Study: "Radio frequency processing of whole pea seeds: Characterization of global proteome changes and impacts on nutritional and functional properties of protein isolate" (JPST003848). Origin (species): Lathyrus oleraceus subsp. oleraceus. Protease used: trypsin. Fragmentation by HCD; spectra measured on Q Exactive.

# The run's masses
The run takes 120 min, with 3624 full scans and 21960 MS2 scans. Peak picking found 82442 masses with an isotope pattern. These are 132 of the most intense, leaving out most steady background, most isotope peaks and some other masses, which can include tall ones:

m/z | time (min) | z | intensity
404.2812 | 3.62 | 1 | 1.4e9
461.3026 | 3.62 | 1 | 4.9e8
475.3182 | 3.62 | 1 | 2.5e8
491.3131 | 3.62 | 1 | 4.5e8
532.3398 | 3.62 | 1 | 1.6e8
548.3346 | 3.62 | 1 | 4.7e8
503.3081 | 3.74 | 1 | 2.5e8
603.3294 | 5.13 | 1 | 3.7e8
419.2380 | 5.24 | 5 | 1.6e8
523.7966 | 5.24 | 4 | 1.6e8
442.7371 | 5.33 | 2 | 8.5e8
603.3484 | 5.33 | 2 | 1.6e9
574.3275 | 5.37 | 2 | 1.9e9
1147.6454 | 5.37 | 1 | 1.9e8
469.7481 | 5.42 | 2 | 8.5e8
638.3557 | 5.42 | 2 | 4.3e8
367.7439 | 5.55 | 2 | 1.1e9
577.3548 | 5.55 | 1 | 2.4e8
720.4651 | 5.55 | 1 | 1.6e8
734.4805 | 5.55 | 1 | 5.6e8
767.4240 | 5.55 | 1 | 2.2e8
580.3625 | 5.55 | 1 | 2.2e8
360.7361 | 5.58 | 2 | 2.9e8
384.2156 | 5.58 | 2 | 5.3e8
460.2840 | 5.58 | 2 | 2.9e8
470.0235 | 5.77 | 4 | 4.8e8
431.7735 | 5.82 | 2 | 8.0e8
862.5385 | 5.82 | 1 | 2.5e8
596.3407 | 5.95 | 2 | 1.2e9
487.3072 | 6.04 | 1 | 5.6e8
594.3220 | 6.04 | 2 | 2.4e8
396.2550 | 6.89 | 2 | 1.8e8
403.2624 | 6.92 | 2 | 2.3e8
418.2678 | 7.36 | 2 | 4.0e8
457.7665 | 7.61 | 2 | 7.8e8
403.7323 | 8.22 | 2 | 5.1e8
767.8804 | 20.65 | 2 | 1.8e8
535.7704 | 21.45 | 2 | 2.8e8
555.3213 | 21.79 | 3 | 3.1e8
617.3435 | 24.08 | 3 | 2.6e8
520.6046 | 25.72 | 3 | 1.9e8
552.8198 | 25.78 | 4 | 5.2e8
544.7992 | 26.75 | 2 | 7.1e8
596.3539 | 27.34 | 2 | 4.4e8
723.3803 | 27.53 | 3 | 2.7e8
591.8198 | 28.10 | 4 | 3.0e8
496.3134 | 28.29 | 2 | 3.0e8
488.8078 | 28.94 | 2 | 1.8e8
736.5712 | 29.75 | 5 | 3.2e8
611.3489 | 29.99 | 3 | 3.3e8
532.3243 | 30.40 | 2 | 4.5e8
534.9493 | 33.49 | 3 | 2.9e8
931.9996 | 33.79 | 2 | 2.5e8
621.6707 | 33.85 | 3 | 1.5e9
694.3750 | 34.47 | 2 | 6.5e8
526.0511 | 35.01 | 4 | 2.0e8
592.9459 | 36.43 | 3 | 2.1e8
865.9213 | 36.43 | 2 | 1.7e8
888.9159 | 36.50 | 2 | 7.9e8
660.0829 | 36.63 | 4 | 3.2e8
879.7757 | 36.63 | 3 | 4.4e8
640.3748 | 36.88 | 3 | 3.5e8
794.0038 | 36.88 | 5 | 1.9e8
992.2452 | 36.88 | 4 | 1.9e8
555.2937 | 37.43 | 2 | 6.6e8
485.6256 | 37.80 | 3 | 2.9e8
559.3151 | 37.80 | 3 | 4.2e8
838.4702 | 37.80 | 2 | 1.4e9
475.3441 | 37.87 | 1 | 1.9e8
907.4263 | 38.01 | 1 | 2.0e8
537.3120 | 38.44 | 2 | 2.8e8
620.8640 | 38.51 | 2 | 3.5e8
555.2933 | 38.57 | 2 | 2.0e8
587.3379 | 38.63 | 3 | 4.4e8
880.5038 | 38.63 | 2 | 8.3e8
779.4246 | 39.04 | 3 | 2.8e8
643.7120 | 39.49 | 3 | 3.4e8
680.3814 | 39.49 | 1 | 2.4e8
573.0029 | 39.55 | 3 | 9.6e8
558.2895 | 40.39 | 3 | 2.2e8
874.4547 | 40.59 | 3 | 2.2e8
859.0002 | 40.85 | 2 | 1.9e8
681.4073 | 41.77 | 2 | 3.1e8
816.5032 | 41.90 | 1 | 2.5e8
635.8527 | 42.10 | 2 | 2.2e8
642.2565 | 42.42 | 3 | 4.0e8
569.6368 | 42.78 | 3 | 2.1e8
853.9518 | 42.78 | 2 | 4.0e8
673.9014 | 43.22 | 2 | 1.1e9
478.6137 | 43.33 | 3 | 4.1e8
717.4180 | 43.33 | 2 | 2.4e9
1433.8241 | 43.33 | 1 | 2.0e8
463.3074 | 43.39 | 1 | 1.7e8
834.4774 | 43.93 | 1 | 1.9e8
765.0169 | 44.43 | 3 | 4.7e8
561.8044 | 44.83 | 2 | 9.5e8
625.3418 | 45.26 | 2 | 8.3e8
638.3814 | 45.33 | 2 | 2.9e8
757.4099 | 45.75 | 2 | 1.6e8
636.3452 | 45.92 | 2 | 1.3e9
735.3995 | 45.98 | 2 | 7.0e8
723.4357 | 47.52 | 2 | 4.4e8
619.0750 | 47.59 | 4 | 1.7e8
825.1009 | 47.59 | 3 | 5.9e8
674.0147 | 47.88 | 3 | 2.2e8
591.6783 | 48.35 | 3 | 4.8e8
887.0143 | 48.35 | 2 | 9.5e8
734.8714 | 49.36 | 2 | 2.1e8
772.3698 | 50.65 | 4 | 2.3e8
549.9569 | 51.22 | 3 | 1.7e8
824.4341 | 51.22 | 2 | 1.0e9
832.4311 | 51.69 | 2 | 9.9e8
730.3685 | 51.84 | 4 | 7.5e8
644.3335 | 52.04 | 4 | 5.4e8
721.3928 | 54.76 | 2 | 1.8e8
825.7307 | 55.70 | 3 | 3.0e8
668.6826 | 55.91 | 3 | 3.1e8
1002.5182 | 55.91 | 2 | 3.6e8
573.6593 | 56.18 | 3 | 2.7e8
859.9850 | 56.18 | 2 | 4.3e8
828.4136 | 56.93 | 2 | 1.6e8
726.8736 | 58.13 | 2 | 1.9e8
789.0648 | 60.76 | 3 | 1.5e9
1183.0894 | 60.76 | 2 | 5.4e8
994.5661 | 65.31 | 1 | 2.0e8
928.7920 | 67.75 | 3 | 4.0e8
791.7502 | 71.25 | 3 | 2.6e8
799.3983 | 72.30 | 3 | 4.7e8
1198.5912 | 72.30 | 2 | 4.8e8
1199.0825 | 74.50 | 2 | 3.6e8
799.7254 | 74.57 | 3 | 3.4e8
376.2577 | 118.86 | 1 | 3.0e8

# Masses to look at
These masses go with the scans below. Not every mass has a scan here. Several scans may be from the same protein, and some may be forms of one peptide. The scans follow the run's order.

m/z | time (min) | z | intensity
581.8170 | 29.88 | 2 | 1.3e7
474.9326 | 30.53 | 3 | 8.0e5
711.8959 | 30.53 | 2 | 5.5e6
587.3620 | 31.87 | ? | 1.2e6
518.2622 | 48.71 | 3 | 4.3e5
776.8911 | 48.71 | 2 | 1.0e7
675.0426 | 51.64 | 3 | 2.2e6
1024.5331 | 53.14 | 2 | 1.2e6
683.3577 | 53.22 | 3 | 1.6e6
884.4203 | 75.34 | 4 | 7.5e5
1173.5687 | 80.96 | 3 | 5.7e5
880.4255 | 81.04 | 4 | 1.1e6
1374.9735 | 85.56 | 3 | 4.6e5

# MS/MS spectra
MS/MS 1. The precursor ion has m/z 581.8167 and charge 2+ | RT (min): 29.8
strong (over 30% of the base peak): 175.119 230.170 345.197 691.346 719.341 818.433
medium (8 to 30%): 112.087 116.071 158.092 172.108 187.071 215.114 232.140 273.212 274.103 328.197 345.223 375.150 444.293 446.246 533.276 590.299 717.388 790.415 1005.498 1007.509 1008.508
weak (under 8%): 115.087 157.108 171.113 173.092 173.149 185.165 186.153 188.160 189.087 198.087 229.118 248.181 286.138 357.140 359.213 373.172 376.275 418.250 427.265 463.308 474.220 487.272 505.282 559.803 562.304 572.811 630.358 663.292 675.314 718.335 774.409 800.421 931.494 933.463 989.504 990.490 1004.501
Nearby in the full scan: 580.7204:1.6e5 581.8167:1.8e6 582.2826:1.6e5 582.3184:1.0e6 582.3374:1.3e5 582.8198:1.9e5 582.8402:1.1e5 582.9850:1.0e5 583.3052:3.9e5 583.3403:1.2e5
Best hit: [TMT6plex]-DTSGEVLGR (prob. 0.99)
Source protein: Histidine kinase/HSP90-like ATPase domain-containing protein (KIW84_054678, A0A9D5AIS4)
Fragment annotation: [(112.087, "imm R-NH3"), (157.108, "y1-H2O"), (158.092, "y1-NH3"), (171.113, "internal-LG"), (175.119, "y1"), (187.071, "internal-GE"), (189.087, "internal-TS"), (215.114, "y2-NH3"), (229.118, "internal-EV"), (230.170, "intact tag"), (232.140, "y2"), (274.103, "internal-SGE"), (286.138, "internal-GEV"), (328.197, "y3-NH3"), (345.197, "b1"), (345.223, "y3"), (373.172, "internal-SGEV"), (375.150, "internal-TSGE"), (418.250, "a2"), (427.265, "y4-NH3"), (444.293, "y4"), (446.246, "b2"), (505.282, "a3"), (533.276, "b3"), (562.304, "a4"), (572.811, "precursor-H2O^2+"), (590.299, "b4"), (630.358, "y6"), (691.346, "a5"), (717.388, "y7"), (719.341, "b5"), (800.421, "y8-H2O"), (818.433, "y8"), (931.494, "b7")]

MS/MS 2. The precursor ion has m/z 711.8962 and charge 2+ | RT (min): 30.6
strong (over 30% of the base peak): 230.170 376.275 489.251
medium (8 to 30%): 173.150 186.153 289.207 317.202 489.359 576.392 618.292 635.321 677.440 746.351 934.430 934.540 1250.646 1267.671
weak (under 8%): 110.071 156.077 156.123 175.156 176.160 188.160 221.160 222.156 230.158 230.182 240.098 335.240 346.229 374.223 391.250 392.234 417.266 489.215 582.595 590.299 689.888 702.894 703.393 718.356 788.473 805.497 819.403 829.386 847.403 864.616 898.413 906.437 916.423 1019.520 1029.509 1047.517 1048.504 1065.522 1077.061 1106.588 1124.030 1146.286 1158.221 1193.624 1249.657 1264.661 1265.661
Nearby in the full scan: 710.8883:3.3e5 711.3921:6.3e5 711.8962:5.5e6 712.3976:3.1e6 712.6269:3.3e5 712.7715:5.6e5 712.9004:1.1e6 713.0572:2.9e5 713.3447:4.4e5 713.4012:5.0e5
Best hit: [TMT6plex]-SGDEQTSLK[TMT6plex] (prob. 0.99)
Source protein: Histidine kinase/HSP90-like ATPase domain-containing protein (KIW84_054678, A0A9D5AIS4)
Fragment annotation: [(230.170, "intact tag"), (289.207, "a1"), (317.202, "b1"), (346.229, "a2"), (374.223, "b2"), (376.275, "y1"), (489.251, "b3"), (489.359, "y2"), (576.392, "y3"), (590.299, "a4"), (618.292, "b4"), (677.440, "y4"), (702.894, "precursor-H2O^2+"), (703.393, "precursor-H2O^2+ isotope"), (718.356, "a5"), (746.351, "b5"), (788.473, "y5-NH3"), (805.497, "y5"), (819.403, "a6"), (829.386, "b6-H2O"), (847.403, "b6"), (906.437, "a7"), (916.423, "b7-H2O"), (934.430, "b7"), (934.540, "y6"), (1019.520, "a8"), (1029.509, "b8-H2O"), (1047.517, "b8"), (1106.588, "y8")]

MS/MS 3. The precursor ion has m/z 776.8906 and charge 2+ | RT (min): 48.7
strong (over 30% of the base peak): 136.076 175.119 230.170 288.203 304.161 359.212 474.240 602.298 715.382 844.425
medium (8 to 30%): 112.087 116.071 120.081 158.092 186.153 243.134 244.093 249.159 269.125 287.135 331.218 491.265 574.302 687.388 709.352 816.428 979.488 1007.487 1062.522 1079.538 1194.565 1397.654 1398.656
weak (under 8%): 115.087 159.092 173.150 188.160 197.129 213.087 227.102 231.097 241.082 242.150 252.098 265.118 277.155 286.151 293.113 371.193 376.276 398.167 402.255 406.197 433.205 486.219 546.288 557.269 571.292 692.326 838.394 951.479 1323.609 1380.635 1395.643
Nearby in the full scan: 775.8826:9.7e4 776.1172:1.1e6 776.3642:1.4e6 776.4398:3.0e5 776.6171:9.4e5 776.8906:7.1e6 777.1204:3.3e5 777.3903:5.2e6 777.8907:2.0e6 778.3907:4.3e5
Best hit: [TMT6plex]-EDQLEYLEER (prob. 0.99)
Source protein: Histidine kinase/HSP90-like ATPase domain-containing protein (KIW84_054678, A0A9D5AIS4)
Fragment annotation: [(112.087, "imm R-NH3"), (136.076, "imm Y"), (158.092, "y1-NH3"), (175.119, "y1"), (230.170, "intact tag"), (242.150, "internal-QL"), (243.134, "internal-LE"), (244.093, "internal-DQ"), (249.159, "internal-YL-CO"), (265.118, "internal-EY-CO"), (277.155, "internal-YL"), (286.151, "y2-H2O"), (287.135, "y2-NH3"), (293.113, "internal-EY"), (304.161, "y2"), (331.218, "a1"), (359.212, "b1"), (371.193, "internal-QLE"), (406.197, "internal-LEY"), (433.205, "y3"), (474.240, "b2"), (486.219, "internal-DQLE"), (546.288, "y4"), (574.302, "a3"), (602.298, "b3"), (687.388, "a4"), (692.326, "y5-NH3"), (709.352, "y5"), (715.382, "b4"), (816.428, "a5"), (838.394, "y6"), (844.425, "b5"), (951.479, "y7"), (979.488, "a6"), (1007.487, "b6"), (1079.538, "y8"), (1194.565, "y9")]

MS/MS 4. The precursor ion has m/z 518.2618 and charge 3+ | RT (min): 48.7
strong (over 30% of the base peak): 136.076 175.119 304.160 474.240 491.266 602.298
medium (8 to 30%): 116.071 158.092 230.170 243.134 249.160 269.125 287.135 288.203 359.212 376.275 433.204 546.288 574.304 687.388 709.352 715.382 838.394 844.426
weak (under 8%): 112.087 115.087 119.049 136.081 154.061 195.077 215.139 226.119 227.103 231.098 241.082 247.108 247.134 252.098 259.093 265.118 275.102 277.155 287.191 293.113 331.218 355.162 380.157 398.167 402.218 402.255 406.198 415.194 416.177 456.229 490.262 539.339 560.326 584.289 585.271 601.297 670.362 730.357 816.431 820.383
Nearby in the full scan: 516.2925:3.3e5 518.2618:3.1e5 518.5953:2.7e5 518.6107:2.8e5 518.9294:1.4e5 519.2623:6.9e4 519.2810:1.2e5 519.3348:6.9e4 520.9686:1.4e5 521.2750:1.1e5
The same neutral mass as scan 3, at another charge and at about the same time. Recurring here: scan 3's b4, b5, y1, y2, y3, y4, y5 and y6.
Best hit: [TMT6plex]-EDQLEYLEER (prob. 0.99)
Source protein: Histidine kinase/HSP90-like ATPase domain-containing protein (KIW84_054678, A0A9D5AIS4)
Fragment annotation: [(112.087, "imm R-NH3"), (136.076, "imm Y"), (158.092, "y1-NH3"), (175.119, "y1"), (215.139, "internal-LE-CO"), (230.170, "intact tag"), (231.098, "internal-EE-CO"), (241.082, "internal-EE-H2O"), (243.134, "internal-LE"), (249.160, "internal-YL-CO"), (259.093, "internal-EE"), (265.118, "internal-EY-CO"), (275.102, "internal-EY-H2O"), (277.155, "internal-YL"), (287.135, "y2-NH3"), (293.113, "internal-EY"), (304.160, "y2"), (331.218, "a1"), (359.212, "b1"), (406.198, "internal-LEY"), (415.194, "y3-H2O"), (416.177, "y3-NH3"), (433.204, "y3"), (456.229, "b2-H2O"), (474.240, "b2"), (546.288, "y4"), (574.304, "a3"), (584.289, "b3-H2O"), (585.271, "b3-NH3"), (602.298, "b3"), (687.388, "a4"), (709.352, "y5"), (715.382, "b4"), (816.431, "a5"), (820.383, "y6-H2O"), (838.394, "y6"), (844.426, "b5")]

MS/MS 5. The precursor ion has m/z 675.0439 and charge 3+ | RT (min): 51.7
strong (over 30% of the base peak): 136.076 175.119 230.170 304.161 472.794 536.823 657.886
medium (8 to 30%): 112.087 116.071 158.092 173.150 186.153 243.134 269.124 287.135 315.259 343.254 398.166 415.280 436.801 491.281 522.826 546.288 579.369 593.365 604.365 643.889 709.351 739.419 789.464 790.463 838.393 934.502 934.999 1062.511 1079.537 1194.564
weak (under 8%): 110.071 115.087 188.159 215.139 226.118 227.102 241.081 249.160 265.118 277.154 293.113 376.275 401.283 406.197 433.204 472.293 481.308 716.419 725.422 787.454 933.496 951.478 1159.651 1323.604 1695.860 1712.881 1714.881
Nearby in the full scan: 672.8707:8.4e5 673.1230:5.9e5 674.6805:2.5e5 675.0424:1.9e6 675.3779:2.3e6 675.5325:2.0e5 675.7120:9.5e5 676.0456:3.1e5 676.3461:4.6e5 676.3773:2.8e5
Compared with scan 3, this peptide measures about 470.34 Da heavier. The peaks in common include scan 3's y2, y3, y4, y5, y6, y7, y8 and y9.
Best hit: [TMT6plex]-LK[TMT6plex]EDQLEYLEER (prob. 0.99)
Source protein: Histidine kinase/HSP90-like ATPase domain-containing protein (KIW84_054678, A0A9D5AIS4)
Fragment annotation: [(112.087, "imm R-NH3"), (136.076, "imm Y"), (158.092, "y1-NH3"), (175.119, "y1"), (215.139, "internal-LE-CO"), (230.170, "intact tag"), (243.134, "internal-LE"), (249.160, "internal-YL-CO"), (265.118, "internal-EY-CO"), (277.154, "internal-YL"), (287.135, "y2-NH3"), (293.113, "internal-EY"), (304.161, "y2"), (315.259, "a1"), (343.254, "b1"), (406.197, "internal-LEY"), (415.280, "b3^2+"), (433.204, "y3"), (472.794, "b4^2+"), (536.823, "b5^2+"), (546.288, "y4"), (593.365, "b6^2+"), (657.886, "b7^2+"), (709.351, "y5"), (739.419, "b8^2+"), (787.454, "b9-NH3^2+"), (838.393, "y6"), (951.478, "y7"), (1062.511, "y8-NH3"), (1079.537, "y8"), (1194.564, "y9"), (1323.604, "y10")]

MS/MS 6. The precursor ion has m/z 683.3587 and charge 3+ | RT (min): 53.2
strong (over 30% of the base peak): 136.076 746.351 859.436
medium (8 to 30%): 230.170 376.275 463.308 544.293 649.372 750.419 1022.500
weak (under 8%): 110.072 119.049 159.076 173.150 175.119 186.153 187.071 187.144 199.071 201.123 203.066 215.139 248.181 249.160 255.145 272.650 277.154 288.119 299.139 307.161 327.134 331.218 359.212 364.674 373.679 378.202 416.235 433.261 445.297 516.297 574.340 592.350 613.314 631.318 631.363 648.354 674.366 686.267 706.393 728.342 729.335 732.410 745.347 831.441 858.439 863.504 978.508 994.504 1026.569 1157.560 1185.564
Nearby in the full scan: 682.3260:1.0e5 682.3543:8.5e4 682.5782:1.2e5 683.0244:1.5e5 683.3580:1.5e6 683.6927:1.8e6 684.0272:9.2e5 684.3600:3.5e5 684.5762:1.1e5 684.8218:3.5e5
Best hit: [TMT6plex]-EGQSDIYYITGESK[TMT6plex] (prob. 0.99)
Source protein: Histidine kinase/HSP90-like ATPase domain-containing protein (KIW84_054678, A0A9D5AIS4)
Fragment annotation: [(136.076, "imm Y"), (159.076, "internal-TG"), (187.071, "internal-GE"), (187.144, "internal-IT-CO"), (203.066, "internal-SD"), (215.139, "internal-IT"), (230.170, "intact tag"), (249.160, "internal-IY-CO"), (277.154, "internal-IY"), (288.119, "internal-TGE"), (299.139, "internal-YY-CO"), (327.134, "internal-YY"), (331.218, "a1"), (359.212, "b1"), (376.275, "y1"), (378.202, "internal-YIT"), (416.235, "b2"), (445.297, "y2-H2O"), (463.308, "y2"), (516.297, "a3"), (544.293, "b3"), (574.340, "y3-H2O"), (592.350, "y3"), (613.314, "b4-H2O"), (631.318, "b4"), (631.363, "y4-H2O"), (649.372, "y4"), (728.342, "b5-H2O"), (732.410, "y5-H2O"), (746.351, "b5"), (750.419, "y5"), (831.441, "a6"), (859.436, "b6"), (863.504, "y6"), (994.504, "a7"), (1022.500, "b7"), (1026.569, "y7"), (1157.560, "a8"), (1185.564, "b8")]

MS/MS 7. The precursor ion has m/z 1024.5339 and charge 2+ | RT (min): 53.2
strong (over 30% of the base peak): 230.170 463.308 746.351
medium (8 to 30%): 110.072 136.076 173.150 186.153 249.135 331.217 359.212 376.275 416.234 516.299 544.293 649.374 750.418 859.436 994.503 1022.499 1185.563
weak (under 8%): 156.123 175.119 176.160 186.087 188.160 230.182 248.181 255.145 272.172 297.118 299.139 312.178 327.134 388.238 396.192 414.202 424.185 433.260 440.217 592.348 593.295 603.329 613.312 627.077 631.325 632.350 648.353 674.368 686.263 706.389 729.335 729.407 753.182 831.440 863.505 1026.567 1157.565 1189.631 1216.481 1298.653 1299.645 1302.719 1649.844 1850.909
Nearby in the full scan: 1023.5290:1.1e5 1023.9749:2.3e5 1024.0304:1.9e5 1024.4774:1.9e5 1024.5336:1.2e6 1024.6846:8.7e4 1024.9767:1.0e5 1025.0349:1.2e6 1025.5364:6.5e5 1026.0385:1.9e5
The same neutral mass as scan 6, at another charge and at about the same time. Shared peaks include that scan's b8, y1, y2, y3, y4, y5, y6 and y7.
Best hit: [TMT6plex]-EGQSDIYYITGESK[TMT6plex] (prob. 0.99)
Source protein: Histidine kinase/HSP90-like ATPase domain-containing protein (KIW84_054678, A0A9D5AIS4)
Fragment annotation: [(136.076, "imm Y"), (186.087, "internal-GQ"), (230.170, "intact tag"), (299.139, "internal-YY-CO"), (327.134, "internal-YY"), (331.217, "a1"), (359.212, "b1"), (376.275, "y1"), (388.238, "a2"), (416.234, "b2"), (440.217, "internal-IYY"), (463.308, "y2"), (516.299, "a3"), (544.293, "b3"), (592.348, "y3"), (603.329, "a4"), (613.312, "b4-H2O"), (631.325, "b4"), (632.350, "y4-NH3"), (649.374, "y4"), (746.351, "b5"), (750.418, "y5"), (831.440, "a6"), (859.436, "b6"), (863.505, "y6"), (994.503, "a7"), (1022.499, "b7"), (1026.567, "y7"), (1157.565, "a8"), (1185.563, "b8"), (1189.631, "y8"), (1298.653, "b9"), (1302.719, "y9")]

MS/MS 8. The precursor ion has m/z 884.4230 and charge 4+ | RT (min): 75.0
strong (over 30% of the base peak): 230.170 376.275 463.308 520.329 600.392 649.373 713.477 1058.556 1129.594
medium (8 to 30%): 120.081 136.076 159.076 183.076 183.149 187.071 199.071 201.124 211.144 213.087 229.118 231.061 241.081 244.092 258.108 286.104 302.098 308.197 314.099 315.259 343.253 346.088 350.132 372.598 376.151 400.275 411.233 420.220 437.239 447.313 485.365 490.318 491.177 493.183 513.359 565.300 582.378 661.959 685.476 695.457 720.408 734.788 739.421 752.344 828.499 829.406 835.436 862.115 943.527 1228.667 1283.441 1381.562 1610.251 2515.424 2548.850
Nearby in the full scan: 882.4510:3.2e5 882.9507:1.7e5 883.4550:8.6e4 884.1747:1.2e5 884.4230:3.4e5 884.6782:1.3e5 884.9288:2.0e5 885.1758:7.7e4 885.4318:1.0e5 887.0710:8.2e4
Best hit: [TMT6plex]-LGLSIDDDAVEADADM[Oxidation]PPLEEADADAEGSK[TMT6plex] picked at isotope +1 (prob. 0.90)
Source protein: a variant or close relative of Histidine kinase/HSP90-like ATPase domain-containing protein (KIW84_054678, A0A9D5AIS4)
Fragment annotation: [(159.076, "internal-DA-CO"), (183.149, "internal-PL-CO"), (187.071, "internal-DA"), (201.124, "internal-LS"), (211.144, "internal-PL"), (229.118, "internal-ID"), (230.170, "intact tag"), (231.061, "internal-DD"), (258.108, "internal-ADA"), (302.098, "internal-DDA"), (308.197, "internal-PPL"), (315.259, "a1"), (343.253, "b1"), (346.088, "internal-DDD"), (376.275, "y1"), (400.275, "b2"), (437.239, "internal-PPLE"), (463.308, "y2"), (485.365, "a3"), (513.359, "b3"), (520.329, "y3"), (582.378, "b4-H2O"), (600.392, "b4"), (649.373, "y4"), (685.476, "a5"), (713.477, "b5"), (720.408, "y5"), (828.499, "b6"), (829.406, "y14^2+"), (835.436, "y6"), (943.527, "b7"), (1058.556, "b8"), (1129.594, "b9"), (1228.667, "b10")]

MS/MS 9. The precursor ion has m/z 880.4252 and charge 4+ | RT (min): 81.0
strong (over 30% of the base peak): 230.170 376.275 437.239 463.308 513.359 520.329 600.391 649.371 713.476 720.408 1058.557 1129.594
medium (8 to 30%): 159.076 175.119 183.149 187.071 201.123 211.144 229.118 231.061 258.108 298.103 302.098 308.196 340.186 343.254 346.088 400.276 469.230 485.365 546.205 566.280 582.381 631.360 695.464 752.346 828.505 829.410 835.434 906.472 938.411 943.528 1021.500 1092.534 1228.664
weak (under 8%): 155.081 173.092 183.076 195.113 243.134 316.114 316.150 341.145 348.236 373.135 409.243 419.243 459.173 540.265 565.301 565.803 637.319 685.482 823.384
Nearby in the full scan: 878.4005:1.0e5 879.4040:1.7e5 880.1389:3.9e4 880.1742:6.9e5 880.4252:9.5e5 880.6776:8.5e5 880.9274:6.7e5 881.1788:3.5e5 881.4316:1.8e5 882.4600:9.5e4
Best hit: [TMT6plex]-LGLSIDDDAVEADADMPPLEEADADAEGSK[TMT6plex] picked at isotope +1 (prob. 0.99)
Source protein: a variant or close relative of Histidine kinase/HSP90-like ATPase domain-containing protein (KIW84_054678, A0A9D5AIS4)
Fragment annotation: [(159.076, "internal-DA-CO"), (183.149, "internal-PL-CO"), (187.071, "internal-DA"), (195.113, "internal-PP"), (201.123, "internal-LS"), (211.144, "internal-PL"), (229.118, "internal-ID"), (230.170, "intact tag"), (231.061, "internal-DD"), (243.134, "internal-LE"), (258.108, "internal-ADA"), (298.103, "internal-EAD-H2O"), (302.098, "internal-DDA"), (308.196, "internal-PPL"), (316.114, "internal-EAD"), (316.150, "internal-SID"), (340.186, "internal-PLE"), (343.254, "b1"), (346.088, "internal-DDD"), (373.135, "internal-ADAD"), (376.275, "y1"), (400.276, "b2"), (437.239, "internal-PPLE"), (459.173, "internal-IDDD"), (463.308, "y2"), (469.230, "internal-PLEE"), (485.365, "a3"), (513.359, "b3"), (520.329, "y3"), (540.265, "internal-PLEEA"), (566.280, "internal-PPLEE"), (582.381, "b4-H2O"), (600.391, "b4"), (631.360, "y4-H2O"), (637.319, "internal-PPLEEA"), (649.371, "y4"), (685.482, "a5"), (695.464, "b5-H2O"), (713.476, "b5"), (720.408, "y5"), (828.505, "b6"), (829.410, "y14^2+"), (835.434, "y6"), (906.472, "y7"), (943.528, "b7"), (1021.500, "y8"), (1058.557, "b8"), (1092.534, "y9"), (1129.594, "b9"), (1228.664, "b10")]

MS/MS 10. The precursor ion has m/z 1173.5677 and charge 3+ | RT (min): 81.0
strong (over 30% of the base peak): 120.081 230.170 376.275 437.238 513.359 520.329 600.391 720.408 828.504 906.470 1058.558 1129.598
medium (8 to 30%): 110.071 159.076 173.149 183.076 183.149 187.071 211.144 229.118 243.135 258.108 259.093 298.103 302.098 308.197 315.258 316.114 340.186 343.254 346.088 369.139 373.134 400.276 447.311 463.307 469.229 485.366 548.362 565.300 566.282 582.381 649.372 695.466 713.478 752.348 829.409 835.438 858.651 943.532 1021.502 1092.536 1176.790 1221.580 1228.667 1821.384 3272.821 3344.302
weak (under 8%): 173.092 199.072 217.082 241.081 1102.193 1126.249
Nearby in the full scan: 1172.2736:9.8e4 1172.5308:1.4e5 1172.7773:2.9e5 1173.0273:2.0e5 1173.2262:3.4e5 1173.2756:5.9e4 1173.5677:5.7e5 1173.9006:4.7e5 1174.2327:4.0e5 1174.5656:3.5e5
Best hit: [TMT6plex]-LGLSIDDDAVEADADMPPLEEADADAEGSK[TMT6plex] picked at isotope +1 (prob. 0.99)
Source protein: a variant or close relative of Histidine kinase/HSP90-like ATPase domain-containing protein (KIW84_054678, A0A9D5AIS4)
Fragment annotation: [(159.076, "internal-DA-CO"), (183.149, "internal-PL-CO"), (187.071, "internal-DA"), (211.144, "internal-PL"), (229.118, "internal-ID"), (230.170, "intact tag"), (241.081, "internal-EE-H2O"), (243.135, "internal-LE"), (258.108, "internal-ADA"), (259.093, "internal-EE"), (298.103, "internal-EAD-H2O"), (302.098, "internal-DDA"), (308.197, "internal-PPL"), (315.258, "a1"), (316.114, "internal-EAD"), (340.186, "internal-PLE"), (343.254, "b1"), (346.088, "internal-DDD"), (373.134, "internal-ADAD"), (376.275, "y1"), (400.276, "b2"), (437.238, "internal-PPLE"), (463.307, "y2"), (469.229, "internal-PLEE"), (485.366, "a3"), (513.359, "b3"), (520.329, "y3"), (566.282, "internal-PPLEE"), (582.381, "b4-H2O"), (600.391, "b4"), (649.372, "y4"), (695.466, "b5-H2O"), (713.478, "b5"), (720.408, "y5"), (828.504, "b6"), (829.409, "y14^2+"), (835.438, "y6"), (906.470, "y7"), (943.532, "b7"), (1021.502, "y8"), (1058.558, "b8"), (1092.536, "y9"), (1129.598, "b9"), (1221.580, "y10"), (1228.667, "b10")]

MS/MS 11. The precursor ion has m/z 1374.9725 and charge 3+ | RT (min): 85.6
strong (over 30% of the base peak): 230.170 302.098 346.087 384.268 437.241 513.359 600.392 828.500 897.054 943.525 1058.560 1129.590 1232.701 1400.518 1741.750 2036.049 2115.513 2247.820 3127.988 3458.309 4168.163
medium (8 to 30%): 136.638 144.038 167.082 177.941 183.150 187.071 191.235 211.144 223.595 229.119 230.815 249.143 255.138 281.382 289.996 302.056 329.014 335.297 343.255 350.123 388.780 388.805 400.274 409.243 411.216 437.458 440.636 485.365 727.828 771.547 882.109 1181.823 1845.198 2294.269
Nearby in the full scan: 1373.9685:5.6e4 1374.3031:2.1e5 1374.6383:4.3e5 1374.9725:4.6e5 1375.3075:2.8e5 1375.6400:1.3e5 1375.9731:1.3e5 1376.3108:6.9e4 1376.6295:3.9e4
Best hit: [TMT6plex]-LGLSIDDDATEADADMPPLEEADADAEGSK[TMT6plex]MEEVD (prob. 0.50); or [TMT6plex]-LGLSIDDDAVEADADMPPLEEADADAEGSK[TMT6plex]MEEVD picked at isotope +2 (prob. 0.05)
More than one peptide fits the precursor and some of the fragments.
Source protein: Histidine kinase/HSP90-like ATPase domain-containing protein (KIW84_054678, A0A9D5AIS4), if the peptide is right
Fragment annotation (first sequence): [(230.170, "intact tag"), (302.098, "internal-DDA"), (343.255, "b1"), (346.087, "internal-DDD"), (400.274, "b2"), (437.241, "internal-PPLE"), (485.365, "a3"), (513.359, "b3"), (600.392, "b4"), (828.500, "b6"), (943.525, "b7"), (1058.560, "b8"), (1129.590, "b9")]

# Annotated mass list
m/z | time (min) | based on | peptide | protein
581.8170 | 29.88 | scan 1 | [TMT6plex]-DTSGEVLGR | Histidine kinase/HSP90-like ATPase domain-containing protein (A0A9D5AIS4)
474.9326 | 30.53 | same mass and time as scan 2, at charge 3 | [TMT6plex]-SGDEQTSLK[TMT6plex] | Histidine kinase/HSP90-like ATPase domain-containing protein (A0A9D5AIS4)
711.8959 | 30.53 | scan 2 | [TMT6plex]-SGDEQTSLK[TMT6plex] | Histidine kinase/HSP90-like ATPase domain-containing protein (A0A9D5AIS4)
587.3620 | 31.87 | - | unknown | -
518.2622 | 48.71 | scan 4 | [TMT6plex]-EDQLEYLEER | Histidine kinase/HSP90-like ATPase domain-containing protein (A0A9D5AIS4)
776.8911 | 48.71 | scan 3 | [TMT6plex]-EDQLEYLEER | Histidine kinase/HSP90-like ATPase domain-containing protein (A0A9D5AIS4)
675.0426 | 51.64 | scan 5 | [TMT6plex]-LK[TMT6plex]EDQLEYLEER | Histidine kinase/HSP90-like ATPase domain-containing protein (A0A9D5AIS4)
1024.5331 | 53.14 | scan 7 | [TMT6plex]-EGQSDIYYITGESK[TMT6plex] | Histidine kinase/HSP90-like ATPase domain-containing protein (A0A9D5AIS4)
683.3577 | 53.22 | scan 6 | [TMT6plex]-EGQSDIYYITGESK[TMT6plex] | Histidine kinase/HSP90-like ATPase domain-containing protein (A0A9D5AIS4)
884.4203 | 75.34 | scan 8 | [TMT6plex]-LGLSIDDDAVEADADM[Oxidation]PPLEEADADAEGSK[TMT6plex] picked at isotope +1 | a variant or close relative of Histidine kinase/HSP90-like ATPase domain-containing protein (A0A9D5AIS4)
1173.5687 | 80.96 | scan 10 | [TMT6plex]-LGLSIDDDAVEADADMPPLEEADADAEGSK[TMT6plex] picked at isotope +1 | a variant or close relative of Histidine kinase/HSP90-like ATPase domain-containing protein (A0A9D5AIS4)
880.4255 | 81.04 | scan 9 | [TMT6plex]-LGLSIDDDAVEADADMPPLEEADADAEGSK[TMT6plex] picked at isotope +1 | a variant or close relative of Histidine kinase/HSP90-like ATPase domain-containing protein (A0A9D5AIS4)
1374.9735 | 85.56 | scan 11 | [TMT6plex]-LGLSIDDDATEADADMPPLEEADADAEGSK[TMT6plex]MEEVD (uncertain) | Histidine kinase/HSP90-like ATPase domain-containing protein (A0A9D5AIS4), if the peptide is right

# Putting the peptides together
- Scans 1, 2, 3, 4, 5, 6, 7, 8, 9 and 10: 6 peptides of Histidine kinase/HSP90-like ATPase domain-containing protein (KIW84_054678, A0A9D5AIS4) or of its close relatives. Scan 11 may belong here too.